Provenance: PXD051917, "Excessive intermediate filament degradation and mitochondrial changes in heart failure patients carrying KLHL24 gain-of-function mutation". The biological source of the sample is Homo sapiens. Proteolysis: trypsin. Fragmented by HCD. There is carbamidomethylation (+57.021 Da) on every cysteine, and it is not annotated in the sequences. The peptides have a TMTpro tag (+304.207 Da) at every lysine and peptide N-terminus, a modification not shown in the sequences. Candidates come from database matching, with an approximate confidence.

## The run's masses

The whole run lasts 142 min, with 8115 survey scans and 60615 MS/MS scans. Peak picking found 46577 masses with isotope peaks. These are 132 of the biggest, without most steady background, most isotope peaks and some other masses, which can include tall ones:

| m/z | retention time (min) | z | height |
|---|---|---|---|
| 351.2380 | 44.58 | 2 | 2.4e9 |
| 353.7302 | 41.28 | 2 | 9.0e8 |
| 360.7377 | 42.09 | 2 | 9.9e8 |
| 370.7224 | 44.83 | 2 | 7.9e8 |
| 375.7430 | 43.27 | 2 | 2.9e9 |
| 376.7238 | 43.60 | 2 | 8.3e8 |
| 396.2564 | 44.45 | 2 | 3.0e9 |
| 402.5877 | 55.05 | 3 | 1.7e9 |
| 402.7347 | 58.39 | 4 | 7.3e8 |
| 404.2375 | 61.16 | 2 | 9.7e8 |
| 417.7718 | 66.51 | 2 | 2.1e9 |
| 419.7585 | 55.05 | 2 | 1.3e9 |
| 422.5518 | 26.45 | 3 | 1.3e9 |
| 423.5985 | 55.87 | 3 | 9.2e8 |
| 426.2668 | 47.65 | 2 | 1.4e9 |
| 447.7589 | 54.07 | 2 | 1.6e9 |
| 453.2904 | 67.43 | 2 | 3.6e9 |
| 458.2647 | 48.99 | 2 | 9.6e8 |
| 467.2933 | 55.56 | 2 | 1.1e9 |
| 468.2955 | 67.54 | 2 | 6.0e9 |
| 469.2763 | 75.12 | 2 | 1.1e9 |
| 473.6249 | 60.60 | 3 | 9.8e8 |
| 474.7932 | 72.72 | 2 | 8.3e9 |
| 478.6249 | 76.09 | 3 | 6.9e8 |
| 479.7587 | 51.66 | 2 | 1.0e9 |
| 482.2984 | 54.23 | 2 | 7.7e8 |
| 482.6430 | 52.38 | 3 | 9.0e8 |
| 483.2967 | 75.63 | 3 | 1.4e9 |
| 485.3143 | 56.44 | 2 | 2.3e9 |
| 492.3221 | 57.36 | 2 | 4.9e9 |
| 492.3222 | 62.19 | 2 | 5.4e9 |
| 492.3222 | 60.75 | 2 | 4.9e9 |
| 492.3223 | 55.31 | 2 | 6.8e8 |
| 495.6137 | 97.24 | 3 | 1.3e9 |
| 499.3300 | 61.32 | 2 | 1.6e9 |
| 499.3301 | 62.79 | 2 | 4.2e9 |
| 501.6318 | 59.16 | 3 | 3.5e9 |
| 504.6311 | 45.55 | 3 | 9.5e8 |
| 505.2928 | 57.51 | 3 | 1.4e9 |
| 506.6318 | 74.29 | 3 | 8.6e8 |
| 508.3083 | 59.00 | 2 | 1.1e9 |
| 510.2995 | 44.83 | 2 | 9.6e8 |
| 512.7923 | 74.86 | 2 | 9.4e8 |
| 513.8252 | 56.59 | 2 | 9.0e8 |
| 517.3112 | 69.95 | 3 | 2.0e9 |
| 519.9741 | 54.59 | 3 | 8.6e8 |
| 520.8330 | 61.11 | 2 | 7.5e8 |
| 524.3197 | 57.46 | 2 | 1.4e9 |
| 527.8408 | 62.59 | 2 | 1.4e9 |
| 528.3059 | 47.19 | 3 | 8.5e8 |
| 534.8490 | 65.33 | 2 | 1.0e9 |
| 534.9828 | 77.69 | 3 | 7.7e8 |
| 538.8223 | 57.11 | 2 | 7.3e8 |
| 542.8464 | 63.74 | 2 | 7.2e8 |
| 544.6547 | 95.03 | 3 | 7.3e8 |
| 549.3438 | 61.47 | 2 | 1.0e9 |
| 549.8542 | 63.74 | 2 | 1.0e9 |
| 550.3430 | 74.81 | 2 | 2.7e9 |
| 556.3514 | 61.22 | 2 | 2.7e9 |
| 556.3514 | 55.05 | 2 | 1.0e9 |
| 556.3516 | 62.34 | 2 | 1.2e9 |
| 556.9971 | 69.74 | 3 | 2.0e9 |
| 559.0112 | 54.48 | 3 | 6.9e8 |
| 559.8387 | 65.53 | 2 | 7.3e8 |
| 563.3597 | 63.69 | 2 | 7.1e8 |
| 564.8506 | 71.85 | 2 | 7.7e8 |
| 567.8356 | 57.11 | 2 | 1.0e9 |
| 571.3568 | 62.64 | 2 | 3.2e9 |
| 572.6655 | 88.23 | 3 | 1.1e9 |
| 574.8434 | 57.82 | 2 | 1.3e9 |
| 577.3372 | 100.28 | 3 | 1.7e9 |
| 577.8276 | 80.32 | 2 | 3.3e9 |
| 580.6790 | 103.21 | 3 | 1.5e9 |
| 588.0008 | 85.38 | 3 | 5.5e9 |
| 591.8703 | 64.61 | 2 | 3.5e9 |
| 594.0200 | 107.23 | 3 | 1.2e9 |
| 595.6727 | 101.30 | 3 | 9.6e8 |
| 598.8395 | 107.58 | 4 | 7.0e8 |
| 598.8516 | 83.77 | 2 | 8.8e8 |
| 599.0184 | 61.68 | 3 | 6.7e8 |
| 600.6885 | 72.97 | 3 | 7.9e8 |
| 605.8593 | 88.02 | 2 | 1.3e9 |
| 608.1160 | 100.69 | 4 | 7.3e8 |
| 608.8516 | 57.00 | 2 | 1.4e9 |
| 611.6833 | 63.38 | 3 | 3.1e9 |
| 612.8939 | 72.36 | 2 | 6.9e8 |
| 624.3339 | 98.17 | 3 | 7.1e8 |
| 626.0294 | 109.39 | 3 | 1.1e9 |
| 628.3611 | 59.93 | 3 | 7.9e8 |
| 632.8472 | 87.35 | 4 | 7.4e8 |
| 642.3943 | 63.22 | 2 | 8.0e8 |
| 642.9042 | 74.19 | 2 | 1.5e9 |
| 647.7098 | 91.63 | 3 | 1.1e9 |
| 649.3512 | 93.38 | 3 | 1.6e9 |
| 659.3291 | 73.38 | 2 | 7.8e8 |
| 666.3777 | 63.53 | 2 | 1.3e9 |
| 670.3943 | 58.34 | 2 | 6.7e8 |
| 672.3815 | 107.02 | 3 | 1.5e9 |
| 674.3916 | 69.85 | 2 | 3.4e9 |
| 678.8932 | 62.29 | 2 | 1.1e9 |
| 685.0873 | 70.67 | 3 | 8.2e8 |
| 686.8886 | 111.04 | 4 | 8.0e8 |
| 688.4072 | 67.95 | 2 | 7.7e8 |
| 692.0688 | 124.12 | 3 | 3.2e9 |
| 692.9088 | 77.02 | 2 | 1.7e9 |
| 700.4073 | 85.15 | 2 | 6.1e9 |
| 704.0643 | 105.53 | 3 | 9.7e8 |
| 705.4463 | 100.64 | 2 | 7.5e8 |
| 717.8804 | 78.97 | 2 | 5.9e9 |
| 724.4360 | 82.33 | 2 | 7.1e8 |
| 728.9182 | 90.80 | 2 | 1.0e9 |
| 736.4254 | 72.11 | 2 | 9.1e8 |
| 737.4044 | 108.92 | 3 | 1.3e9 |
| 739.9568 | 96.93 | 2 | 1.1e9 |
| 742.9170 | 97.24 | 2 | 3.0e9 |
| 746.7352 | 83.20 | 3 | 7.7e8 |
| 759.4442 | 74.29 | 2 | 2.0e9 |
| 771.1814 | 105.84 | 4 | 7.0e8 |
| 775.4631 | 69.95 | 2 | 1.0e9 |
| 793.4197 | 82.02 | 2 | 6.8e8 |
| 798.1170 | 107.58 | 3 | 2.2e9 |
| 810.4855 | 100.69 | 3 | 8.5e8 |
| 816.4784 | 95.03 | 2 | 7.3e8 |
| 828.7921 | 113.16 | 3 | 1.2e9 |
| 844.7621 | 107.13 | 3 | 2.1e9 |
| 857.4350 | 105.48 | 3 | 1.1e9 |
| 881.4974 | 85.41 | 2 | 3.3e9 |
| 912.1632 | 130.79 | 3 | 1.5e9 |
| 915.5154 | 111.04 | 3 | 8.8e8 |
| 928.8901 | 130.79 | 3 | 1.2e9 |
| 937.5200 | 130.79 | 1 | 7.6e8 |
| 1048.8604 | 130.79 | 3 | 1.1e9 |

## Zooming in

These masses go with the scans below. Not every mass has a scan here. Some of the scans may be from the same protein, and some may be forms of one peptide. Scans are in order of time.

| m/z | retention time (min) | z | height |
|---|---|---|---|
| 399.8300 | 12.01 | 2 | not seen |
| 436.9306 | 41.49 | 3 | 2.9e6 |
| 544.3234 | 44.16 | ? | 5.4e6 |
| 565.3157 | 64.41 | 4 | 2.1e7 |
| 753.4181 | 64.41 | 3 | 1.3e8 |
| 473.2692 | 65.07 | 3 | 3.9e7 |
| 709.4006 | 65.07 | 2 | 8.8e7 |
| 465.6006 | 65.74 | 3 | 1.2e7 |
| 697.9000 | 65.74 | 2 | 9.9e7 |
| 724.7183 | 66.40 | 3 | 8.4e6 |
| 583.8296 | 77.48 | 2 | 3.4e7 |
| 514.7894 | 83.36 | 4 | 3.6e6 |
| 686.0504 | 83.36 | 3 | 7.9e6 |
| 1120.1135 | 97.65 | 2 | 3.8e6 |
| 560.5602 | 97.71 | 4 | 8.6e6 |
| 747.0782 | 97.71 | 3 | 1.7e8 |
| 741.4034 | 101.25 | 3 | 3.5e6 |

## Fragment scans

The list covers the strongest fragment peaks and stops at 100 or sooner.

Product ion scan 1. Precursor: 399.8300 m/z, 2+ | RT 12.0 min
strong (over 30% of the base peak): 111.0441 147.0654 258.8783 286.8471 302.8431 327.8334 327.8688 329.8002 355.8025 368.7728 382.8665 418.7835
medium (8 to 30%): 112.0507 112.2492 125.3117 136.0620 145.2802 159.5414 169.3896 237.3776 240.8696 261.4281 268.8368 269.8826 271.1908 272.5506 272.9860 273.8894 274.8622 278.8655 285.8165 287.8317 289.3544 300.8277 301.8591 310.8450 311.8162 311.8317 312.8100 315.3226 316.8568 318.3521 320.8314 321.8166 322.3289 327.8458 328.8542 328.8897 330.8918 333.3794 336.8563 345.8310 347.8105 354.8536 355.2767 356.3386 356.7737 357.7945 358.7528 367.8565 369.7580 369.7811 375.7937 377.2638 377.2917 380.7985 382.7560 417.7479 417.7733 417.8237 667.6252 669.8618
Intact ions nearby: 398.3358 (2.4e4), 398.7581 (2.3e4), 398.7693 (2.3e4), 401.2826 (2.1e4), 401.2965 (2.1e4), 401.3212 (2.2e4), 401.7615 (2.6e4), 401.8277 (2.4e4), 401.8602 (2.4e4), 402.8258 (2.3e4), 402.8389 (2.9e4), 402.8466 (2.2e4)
Proposed sequence: not identified

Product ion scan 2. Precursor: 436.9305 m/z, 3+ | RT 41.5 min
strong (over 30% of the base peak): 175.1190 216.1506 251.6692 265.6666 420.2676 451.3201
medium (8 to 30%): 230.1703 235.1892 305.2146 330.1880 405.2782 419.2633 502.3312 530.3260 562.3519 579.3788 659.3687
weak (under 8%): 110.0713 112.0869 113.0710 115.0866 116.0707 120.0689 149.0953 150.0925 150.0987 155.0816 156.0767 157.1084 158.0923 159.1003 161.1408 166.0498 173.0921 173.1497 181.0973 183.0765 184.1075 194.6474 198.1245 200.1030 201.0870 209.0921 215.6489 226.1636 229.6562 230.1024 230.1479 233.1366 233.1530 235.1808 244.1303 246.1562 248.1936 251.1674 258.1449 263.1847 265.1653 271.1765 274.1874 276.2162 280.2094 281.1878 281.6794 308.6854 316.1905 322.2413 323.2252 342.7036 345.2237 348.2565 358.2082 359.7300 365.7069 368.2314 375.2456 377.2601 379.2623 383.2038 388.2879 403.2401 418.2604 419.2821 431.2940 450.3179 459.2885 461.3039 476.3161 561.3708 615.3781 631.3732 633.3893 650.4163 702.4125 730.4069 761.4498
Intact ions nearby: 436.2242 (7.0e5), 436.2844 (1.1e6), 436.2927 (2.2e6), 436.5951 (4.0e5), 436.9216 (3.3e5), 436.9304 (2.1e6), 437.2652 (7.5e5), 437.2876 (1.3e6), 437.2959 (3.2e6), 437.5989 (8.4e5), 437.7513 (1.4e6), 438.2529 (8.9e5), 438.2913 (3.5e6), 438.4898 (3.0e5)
Proposed sequence: GAPEAAGK, probability 65% or GAPAEAGK, probability 5%
Fragment ions (best match): 451.3201 (y1), 226.1636 (y1++), 579.3788 (y3), 650.4163 (y4), 530.3260 (b3), 659.3687 (b4), 730.4069 (b5), 561.3708 (y3-H2O), 562.3519 (y3-NH3), 281.6794 (y3-NH3++), 633.3893 (y4-NH3), 761.4498 (y5-H2O), 405.2782 (a2), 502.3312 (a3), 631.3732 (a4), 702.4125 (a5), 200.1030 (int(AAG)), 305.2146 (whole tag)

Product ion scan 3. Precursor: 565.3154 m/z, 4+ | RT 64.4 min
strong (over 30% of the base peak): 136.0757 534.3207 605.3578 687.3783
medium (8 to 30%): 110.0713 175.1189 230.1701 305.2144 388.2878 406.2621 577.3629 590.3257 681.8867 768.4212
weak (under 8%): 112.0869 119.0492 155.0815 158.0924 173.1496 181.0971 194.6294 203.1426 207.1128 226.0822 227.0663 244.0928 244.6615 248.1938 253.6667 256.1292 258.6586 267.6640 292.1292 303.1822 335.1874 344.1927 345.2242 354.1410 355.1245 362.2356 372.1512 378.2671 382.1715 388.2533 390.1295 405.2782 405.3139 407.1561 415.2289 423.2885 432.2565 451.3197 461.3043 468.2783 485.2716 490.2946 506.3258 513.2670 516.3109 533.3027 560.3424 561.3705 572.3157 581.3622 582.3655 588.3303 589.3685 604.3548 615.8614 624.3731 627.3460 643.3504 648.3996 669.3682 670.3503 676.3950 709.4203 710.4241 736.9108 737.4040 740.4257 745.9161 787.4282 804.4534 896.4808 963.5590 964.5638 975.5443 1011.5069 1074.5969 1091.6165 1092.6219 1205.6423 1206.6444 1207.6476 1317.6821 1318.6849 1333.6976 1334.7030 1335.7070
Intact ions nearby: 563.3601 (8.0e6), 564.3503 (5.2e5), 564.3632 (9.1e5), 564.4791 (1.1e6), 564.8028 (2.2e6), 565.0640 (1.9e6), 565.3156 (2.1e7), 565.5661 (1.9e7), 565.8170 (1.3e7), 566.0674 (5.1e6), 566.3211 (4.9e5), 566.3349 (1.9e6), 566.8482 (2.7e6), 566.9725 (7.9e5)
Proposed sequence: TQAYQDQKPGTSGLR, probability 99%
Source protein: Phosphoglucomutase-1 (PGM1, P36871)
Fragment ions: 175.1189 (y1), 345.2242 (y3), 432.2565 (y4), 533.3027 (y5), 590.3257 (y6), 687.3783 (y7), 344.1927 (y7++), 560.3424 (y8++), 624.3731 (y9++), 681.8867 (y10++), 745.9161 (y11++), 406.2621 (b1), 534.3207 (b2), 605.3578 (b3), 768.4212 (b4), 896.4808 (b5), 1011.5069 (b6), 158.0924 (y1-NH3), 415.2289 (y4-NH3), 572.3157 (y6-H2O), 669.3682 (y7-H2O), 670.3503 (y7-NH3), 335.1874 (y7-H2O++), 615.8614 (y9-NH3++), 736.9108 (y11-H2O++), 737.4040 (y11-NH3++), 516.3109 (b2-H2O), 588.3303 (b3-NH3), 378.2671 (a1), 506.3258 (a2), 577.3629 (a3), 740.4257 (a4), 155.0815 (int(PG)), 244.0928 (int(QD)), 256.1292 (int(PGT)), 292.1292 (int(YQ)), 372.1512 (int(QDQ)), 407.1561 (int(YQD)), 513.2670 (int(PGTSGL)), 561.3705 (int(QK)), 676.3950 (int(DQK)), 804.4534 (int(QDQK)), 112.0869 (imm. R-NH3), 136.0757 (imm. Y), 305.2144 (whole tag)

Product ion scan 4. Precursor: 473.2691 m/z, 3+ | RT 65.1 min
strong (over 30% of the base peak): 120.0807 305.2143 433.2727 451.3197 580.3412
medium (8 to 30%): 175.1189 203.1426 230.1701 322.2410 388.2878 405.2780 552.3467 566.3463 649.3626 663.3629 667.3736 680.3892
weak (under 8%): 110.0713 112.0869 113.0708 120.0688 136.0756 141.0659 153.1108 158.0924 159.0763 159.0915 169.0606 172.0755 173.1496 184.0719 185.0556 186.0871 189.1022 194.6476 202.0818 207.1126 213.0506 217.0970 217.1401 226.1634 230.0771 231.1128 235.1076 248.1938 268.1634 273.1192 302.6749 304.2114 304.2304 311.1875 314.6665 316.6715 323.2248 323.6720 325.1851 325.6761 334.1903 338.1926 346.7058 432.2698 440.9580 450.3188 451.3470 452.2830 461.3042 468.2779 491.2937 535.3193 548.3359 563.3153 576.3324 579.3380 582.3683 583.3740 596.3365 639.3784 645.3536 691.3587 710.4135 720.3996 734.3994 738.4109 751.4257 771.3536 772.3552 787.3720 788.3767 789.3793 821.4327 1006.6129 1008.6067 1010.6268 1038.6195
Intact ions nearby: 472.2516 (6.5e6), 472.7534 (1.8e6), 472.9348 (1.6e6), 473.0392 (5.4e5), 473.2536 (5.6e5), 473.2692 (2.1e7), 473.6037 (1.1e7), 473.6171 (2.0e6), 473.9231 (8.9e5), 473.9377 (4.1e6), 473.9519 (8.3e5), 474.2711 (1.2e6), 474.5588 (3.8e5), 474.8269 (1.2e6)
Proposed sequence: QFSANDK, probability 99%
Source protein: Phosphoglucomutase-1 (PGM1, P36871)
Fragment ions: 451.3197 (y1), 226.1634 (y1++), 566.3463 (y2), 680.3892 (y3), 751.4257 (y4), 433.2727 (b1), 580.3412 (b2), 667.3736 (b3), 738.4109 (b4), 548.3359 (y2-H2O), 663.3629 (y3-NH3), 734.3994 (y4-NH3), 821.4327 (y5-NH3), 563.3153 (b2-NH3), 649.3626 (b3-H2O), 720.3996 (b4-H2O), 405.2780 (a1), 552.3467 (a2), 639.3784 (a3), 710.4135 (a4), 141.0659 (int(SA-H2O)), 158.0924 (int(AN-CO)), 159.0763 (int(SA)), 186.0871 (int(AN)), 202.0818 (int(ND-CO)), 207.1126 (int(FS-CO)), 217.0970 (int(FS-H2O)), 230.0771 (int(ND)), 235.1076 (int(FS)), 273.1192 (int(SAN)), 120.0807 (imm. F), 305.2143 (whole tag)

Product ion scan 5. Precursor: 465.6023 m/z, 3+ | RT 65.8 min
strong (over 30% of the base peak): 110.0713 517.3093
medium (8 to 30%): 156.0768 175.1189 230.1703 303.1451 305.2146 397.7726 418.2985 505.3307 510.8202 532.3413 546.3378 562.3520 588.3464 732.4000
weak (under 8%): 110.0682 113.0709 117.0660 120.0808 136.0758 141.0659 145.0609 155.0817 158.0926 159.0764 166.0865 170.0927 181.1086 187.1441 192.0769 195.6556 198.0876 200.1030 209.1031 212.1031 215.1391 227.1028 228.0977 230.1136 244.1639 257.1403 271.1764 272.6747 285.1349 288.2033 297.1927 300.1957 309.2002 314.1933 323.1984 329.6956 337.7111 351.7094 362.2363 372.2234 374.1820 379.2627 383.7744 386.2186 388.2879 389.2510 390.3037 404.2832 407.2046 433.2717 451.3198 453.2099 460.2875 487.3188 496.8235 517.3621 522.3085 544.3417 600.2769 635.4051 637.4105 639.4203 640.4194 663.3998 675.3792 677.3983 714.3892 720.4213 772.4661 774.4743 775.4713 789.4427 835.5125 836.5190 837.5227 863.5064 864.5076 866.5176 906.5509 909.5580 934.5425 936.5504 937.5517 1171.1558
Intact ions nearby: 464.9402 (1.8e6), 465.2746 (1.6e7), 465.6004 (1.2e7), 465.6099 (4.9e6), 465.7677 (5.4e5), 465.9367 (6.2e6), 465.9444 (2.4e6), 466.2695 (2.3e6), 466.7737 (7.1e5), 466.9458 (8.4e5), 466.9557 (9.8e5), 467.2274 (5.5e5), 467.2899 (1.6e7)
Proposed sequence: LSGTGSAGATIR, probability 99%
Source protein: Phosphoglucomutase-1 (PGM1, P36871)
Fragment ions: 175.1189 (y1), 288.2033 (y2), 389.2510 (y3), 460.2875 (y4), 517.3093 (y5), 588.3464 (y6), 675.3792 (y7), 732.4000 (y8), 418.2985 (b1), 505.3307 (b2), 562.3520 (b3), 663.3998 (b4), 720.4213 (b5), 158.0926 (y1-NH3), 271.1764 (y2-NH3), 372.2234 (y3-NH3), 714.3892 (y8-H2O), 487.3188 (b2-H2O), 544.3417 (b3-H2O), 789.4427 (b6-H2O), 390.3037 (a1), 635.4051 (a4), 200.1030 (int(AGA)), 212.1031 (int(GAT-H2O)), 230.1136 (int(GAT)), 305.2146 (whole tag)

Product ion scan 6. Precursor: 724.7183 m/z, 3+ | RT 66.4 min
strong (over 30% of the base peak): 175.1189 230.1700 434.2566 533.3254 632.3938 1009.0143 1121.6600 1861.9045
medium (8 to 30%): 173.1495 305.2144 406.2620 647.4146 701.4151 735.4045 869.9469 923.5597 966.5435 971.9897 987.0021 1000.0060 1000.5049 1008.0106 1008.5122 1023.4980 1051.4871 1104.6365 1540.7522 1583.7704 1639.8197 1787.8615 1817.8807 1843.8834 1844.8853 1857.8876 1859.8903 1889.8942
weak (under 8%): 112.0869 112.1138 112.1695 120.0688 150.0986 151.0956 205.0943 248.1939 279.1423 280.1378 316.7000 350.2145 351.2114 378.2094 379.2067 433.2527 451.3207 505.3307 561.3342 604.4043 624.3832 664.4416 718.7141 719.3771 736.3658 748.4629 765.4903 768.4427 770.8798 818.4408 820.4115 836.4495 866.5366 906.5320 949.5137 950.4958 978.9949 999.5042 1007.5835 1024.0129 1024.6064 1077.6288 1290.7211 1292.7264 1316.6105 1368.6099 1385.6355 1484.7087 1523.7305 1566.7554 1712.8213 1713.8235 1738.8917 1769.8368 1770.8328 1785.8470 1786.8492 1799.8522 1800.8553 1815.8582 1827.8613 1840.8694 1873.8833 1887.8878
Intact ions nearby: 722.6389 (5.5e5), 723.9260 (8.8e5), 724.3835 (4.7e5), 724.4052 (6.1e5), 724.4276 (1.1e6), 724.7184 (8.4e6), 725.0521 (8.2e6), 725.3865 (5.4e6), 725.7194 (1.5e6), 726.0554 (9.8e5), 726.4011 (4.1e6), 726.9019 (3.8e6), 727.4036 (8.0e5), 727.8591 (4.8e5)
Proposed sequence: not identified

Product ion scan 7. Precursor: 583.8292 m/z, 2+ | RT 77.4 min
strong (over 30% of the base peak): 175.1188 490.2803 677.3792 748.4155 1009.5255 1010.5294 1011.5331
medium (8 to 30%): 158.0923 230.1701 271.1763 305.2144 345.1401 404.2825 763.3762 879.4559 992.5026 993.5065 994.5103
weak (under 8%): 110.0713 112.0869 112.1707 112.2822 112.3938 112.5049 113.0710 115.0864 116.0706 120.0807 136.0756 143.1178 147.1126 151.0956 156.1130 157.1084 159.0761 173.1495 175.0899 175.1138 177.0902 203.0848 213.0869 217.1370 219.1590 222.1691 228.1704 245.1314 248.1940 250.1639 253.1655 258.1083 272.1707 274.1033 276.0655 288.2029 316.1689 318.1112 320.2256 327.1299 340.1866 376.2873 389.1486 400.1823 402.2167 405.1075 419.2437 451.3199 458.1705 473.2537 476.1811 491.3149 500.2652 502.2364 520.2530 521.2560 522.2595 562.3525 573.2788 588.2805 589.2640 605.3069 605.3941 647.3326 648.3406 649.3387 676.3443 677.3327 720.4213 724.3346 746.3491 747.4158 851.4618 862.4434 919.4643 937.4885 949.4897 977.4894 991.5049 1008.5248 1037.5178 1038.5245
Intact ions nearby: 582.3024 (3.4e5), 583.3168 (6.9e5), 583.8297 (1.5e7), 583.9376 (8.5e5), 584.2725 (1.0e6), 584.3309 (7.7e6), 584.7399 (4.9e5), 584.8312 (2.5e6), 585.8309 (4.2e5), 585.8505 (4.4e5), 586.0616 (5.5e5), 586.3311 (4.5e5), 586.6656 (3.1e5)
Proposed sequence: VSADAMLR, probability 99%
Source protein: Troponin I, slow skeletal muscle (TNNI1, P19237)
Fragment ions: 175.1188 (y1), 288.2029 (y2), 419.2437 (y3), 490.2803 (y4), 605.3069 (y5), 676.3443 (y6), 763.3762 (y7), 404.2825 (b1), 491.3149 (b2), 562.3525 (b3), 677.3792 (b4), 748.4155 (b5), 879.4559 (b6), 157.1084 (y1-H2O), 158.0923 (y1-NH3), 271.1763 (y2-NH3), 402.2167 (y3-NH3), 473.2537 (y4-NH3), 588.2805 (y5-NH3), 746.3491 (y7-NH3), 376.2873 (a1), 720.4213 (a5), 851.4618 (a6), 159.0761 (int(SA)), 175.0899 (int(AM-CO)), 203.0848 (int(AM)), 217.1370 (int(ML-CO)), 245.1314 (int(ML)), 258.1083 (int(ADA)), 274.1033 (int(SAD)), 316.1689 (int(AML)), 318.1112 (int(DAM)), 345.1401 (int(SADA)), 389.1486 (int(ADAM)), 112.0869 (imm. R-NH3), 305.2144 (whole tag)

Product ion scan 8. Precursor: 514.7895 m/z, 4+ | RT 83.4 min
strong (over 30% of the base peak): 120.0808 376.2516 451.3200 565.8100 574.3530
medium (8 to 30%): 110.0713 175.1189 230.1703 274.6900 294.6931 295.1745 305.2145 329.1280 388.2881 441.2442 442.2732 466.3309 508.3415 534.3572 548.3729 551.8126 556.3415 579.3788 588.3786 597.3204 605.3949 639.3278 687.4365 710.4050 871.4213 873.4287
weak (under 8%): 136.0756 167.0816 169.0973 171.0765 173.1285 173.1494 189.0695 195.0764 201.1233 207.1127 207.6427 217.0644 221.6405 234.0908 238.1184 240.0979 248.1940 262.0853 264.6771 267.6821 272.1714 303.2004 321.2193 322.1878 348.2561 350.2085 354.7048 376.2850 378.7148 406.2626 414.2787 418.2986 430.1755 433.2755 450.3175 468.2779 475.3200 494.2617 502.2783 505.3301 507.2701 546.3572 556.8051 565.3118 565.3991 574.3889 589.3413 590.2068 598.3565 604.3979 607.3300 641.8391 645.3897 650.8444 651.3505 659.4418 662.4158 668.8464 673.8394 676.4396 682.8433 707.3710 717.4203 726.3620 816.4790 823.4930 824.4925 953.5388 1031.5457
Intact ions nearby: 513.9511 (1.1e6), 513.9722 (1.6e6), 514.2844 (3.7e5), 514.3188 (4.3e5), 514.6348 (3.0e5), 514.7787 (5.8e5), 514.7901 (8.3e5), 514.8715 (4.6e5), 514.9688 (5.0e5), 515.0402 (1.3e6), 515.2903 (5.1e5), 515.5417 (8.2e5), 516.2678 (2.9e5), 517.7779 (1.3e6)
Proposed sequence: RPGEEGTVM(ox)SLAGK, probability 99%
Source protein: Mitochondrial import receptor subunit TOM40 homolog (TOMM40, O96008)
Fragment ions: 451.3200 (y1), 508.3415 (y2), 579.3788 (y3), 1031.5457 (b7), 565.8100 (b8++), 639.3278 (b9++), 682.8433 (b10++), 507.2701 (b7-H2O++), 556.8051 (b8-H2O++), 673.8394 (b10-H2O++), 305.2145 (whole tag)

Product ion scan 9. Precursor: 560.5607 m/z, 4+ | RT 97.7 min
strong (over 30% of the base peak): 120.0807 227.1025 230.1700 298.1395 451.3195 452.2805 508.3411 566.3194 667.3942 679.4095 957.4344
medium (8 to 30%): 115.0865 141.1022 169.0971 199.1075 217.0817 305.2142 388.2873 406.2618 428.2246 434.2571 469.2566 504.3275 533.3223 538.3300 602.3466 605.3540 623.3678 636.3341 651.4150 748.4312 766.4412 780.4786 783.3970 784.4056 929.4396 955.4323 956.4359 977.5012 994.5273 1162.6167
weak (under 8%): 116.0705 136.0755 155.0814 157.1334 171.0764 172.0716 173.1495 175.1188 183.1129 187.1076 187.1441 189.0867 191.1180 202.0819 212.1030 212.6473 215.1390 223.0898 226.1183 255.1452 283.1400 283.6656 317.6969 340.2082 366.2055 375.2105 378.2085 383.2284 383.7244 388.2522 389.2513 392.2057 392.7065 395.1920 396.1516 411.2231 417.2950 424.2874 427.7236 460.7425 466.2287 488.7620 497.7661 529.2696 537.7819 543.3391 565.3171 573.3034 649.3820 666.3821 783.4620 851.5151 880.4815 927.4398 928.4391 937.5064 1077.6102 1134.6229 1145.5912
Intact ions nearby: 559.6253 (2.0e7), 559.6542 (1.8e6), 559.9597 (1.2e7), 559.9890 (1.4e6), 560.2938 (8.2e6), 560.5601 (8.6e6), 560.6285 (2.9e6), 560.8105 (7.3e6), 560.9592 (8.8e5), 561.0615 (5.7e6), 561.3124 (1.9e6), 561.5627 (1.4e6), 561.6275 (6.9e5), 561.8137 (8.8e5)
Proposed sequence: FNISNGGPAPEAITDK, probability 99%
Source protein: Phosphoglucomutase-1 (PGM1, P36871)
Fragment ions: 451.3195 (y1), 667.3942 (y3), 780.4786 (y4), 851.5151 (y5), 1077.6102 (y7), 452.2805 (b1), 566.3194 (b2), 679.4095 (b3), 766.4412 (b4), 880.4815 (b5), 937.5064 (b6), 994.5273 (b7), 1162.6167 (b9), 649.3820 (y3-H2O), 748.4312 (b4-H2O), 977.5012 (b7-NH3), 1145.5912 (b9-NH3), 424.2874 (a1), 538.3300 (a2), 651.4150 (a3), 1134.6229 (a9), 212.1030 (int(GGP)), 226.1183 (int(GPA)), 283.1400 (int(GGPA)), 298.1395 (int(APE)), 395.1920 (int(PAPE)), 411.2231 (int(PEAI)), 466.2287 (int(PAPEA)), 120.0807 (imm. F), 305.2142 (whole tag)

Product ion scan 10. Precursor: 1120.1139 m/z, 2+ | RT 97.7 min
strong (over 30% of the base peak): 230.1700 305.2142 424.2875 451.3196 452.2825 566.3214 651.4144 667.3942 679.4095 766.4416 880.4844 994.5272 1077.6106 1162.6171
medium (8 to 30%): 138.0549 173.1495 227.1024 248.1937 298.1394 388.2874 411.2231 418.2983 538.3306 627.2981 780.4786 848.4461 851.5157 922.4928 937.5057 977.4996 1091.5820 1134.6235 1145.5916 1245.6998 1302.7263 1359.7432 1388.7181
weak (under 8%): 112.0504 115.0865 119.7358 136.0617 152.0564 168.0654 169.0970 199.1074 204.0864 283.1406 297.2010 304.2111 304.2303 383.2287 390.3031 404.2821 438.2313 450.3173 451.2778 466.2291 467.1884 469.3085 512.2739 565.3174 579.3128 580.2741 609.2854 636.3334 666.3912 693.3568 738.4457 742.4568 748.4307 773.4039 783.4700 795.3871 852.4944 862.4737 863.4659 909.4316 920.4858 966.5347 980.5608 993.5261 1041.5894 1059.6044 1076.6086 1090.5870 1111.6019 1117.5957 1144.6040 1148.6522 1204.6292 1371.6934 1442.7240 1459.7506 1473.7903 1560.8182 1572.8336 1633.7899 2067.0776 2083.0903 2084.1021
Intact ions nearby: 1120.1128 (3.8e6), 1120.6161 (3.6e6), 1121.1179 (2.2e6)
The same neutral mass as scan 9, at another charge and at about the same time. Recurring here: scan 9's b6, b7, b9, y1, y3, y4, y5 and y7.
Proposed sequence: FNISNGGPAPEAITDK, probability 99%
Source protein: Phosphoglucomutase-1 (PGM1, P36871)
Fragment ions: 451.3196 (y1), 667.3942 (y3), 780.4786 (y4), 851.5157 (y5), 980.5608 (y6), 1077.6106 (y7), 1148.6522 (y8), 1245.6998 (y9), 1302.7263 (y10), 1359.7432 (y11), 1473.7903 (y12), 1560.8182 (y13), 452.2825 (b1), 566.3214 (b2), 679.4095 (b3), 766.4416 (b4), 880.4844 (b5), 937.5057 (b6), 994.5272 (b7), 1091.5820 (b8), 1162.6171 (b9), 1388.7181 (b11), 1459.7506 (b12), 1572.8336 (b13), 1059.6044 (y7-H2O), 748.4307 (b4-H2O), 862.4737 (b5-H2O), 863.4659 (b5-NH3), 920.4858 (b6-NH3), 977.4996 (b7-NH3), 1144.6040 (b9-H2O), 1145.5916 (b9-NH3), 1371.6934 (b11-NH3), 1442.7240 (b12-NH3), 424.2875 (a1), 538.3306 (a2), 651.4144 (a3), 738.4457 (a4), 852.4944 (a5), 966.5347 (a7), 1134.6235 (a9), 1111.6019 (p-NH3++), 169.0970 (int(PA)), 199.1074 (int(PE-CO)), 227.1024 (int(PE)), 283.1406 (int(GGPA)), 298.1394 (int(APE)), 411.2231 (int(PEAI)), 466.2291 (int(PAPEA)), 512.2739 (int(PEAIT)), 579.3128 (int(PAPEAI)), 627.2981 (int(PEAITD)), 305.2142 (whole tag)

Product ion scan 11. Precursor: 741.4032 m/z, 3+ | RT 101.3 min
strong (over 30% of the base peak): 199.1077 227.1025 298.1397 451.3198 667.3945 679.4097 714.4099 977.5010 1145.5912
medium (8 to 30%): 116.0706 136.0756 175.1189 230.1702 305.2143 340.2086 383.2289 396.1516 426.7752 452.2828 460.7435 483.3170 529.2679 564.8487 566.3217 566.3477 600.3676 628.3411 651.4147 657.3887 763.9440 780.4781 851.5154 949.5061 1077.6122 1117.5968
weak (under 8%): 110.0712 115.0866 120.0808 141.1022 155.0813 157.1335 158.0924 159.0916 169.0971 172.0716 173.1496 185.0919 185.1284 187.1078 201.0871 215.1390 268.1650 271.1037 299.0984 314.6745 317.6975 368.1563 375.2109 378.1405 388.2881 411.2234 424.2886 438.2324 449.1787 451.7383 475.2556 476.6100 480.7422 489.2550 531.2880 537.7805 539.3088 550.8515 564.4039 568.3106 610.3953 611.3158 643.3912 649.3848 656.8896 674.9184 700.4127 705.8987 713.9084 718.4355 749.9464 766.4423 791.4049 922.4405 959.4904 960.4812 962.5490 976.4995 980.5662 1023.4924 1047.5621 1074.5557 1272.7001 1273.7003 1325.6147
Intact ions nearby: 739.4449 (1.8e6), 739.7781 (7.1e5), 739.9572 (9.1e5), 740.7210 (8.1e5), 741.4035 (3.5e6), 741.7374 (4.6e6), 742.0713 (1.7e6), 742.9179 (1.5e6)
Compared with scan 10, this peptide measures about 17.03 Da lighter. Shared peaks include that scan's b3, b4, y1, y3, y4, y5, y6 and y7. Moved by the same mass: that scan's b7 to 977.5010, b8 to 1074.5557, b9 to 1145.5912.
Proposed sequence: FNISN(-nh3)GGPAPEAITDK, probability 75%
Source protein: Phosphoglucomutase-1 (PGM1, P36871), if the peptide is right
Fragment ions: 451.3198 (y1), 566.3477 (y2), 667.3945 (y3), 780.4781 (y4), 851.5154 (y5), 980.5662 (y6), 1077.6122 (y7), 539.3088 (y7++), 452.2828 (b1), 566.3217 (b2), 679.4097 (b3), 766.4423 (b4), 977.5010 (b7), 1074.5557 (b8), 1145.5912 (b9), 649.3848 (y3-H2O), 962.5490 (y6-H2O), 959.4904 (b7-H2O), 960.4812 (b7-NH3), 424.2886 (a1), 651.4147 (a3), 949.5061 (a7), 1117.5968 (a9), 141.1022 (int(PA-CO)), 155.0813 (int(GP)), 157.1335 (int(AI-CO)), 169.0971 (int(PA)), 185.1284 (int(AI)), 199.1077 (int(PE-CO)), 201.0871 (int(EA)), 215.1390 (int(IT)), 227.1025 (int(PE)), 298.1397 (int(ISN(-nh3))), 299.0984 (int(SN(-nh3)GG)), 411.2234 (int(PEAI)), 120.0808 (imm. F), 305.2143 (whole tag)

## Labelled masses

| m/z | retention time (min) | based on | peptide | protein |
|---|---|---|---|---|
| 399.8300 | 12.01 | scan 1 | no label | - |
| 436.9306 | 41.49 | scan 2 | GAPEAAGK (uncertain) | - |
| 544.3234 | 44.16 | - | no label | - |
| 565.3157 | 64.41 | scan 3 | TQAYQDQKPGTSGLR | PGM1 |
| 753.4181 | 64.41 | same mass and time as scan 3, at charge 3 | TQAYQDQKPGTSGLR | PGM1 |
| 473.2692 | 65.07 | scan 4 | QFSANDK | PGM1 |
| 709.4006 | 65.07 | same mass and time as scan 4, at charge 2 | QFSANDK | PGM1 |
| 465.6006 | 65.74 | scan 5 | LSGTGSAGATIR | PGM1 |
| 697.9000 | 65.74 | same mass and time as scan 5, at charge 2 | LSGTGSAGATIR | PGM1 |
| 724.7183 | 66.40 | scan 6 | no label | - |
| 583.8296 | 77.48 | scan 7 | VSADAMLR | TNNI1 |
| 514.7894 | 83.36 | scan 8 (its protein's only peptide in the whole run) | RPGEEGTVM(ox)SLAGK | TOMM40 (rests on one peptide) |
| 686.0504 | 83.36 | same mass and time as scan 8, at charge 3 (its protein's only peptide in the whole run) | RPGEEGTVM(ox)SLAGK | TOMM40 (rests on one peptide) |
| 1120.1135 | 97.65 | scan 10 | FNISNGGPAPEAITDK | PGM1 |
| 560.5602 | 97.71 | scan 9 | FNISNGGPAPEAITDK | PGM1 |
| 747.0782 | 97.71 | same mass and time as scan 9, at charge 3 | FNISNGGPAPEAITDK | PGM1 |
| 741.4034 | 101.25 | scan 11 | FNISN(-nh3)GGPAPEAITDK (uncertain) | PGM1, if the peptide is right |

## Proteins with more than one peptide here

- Scans 3, 4, 5, 9 and 10: 4 peptides of Phosphoglucomutase-1 (PGM1, P36871). These scans cover residues 9-23, 131-146, 458-464 and 504-515 of its 562 residues. Scan 11 may belong here too.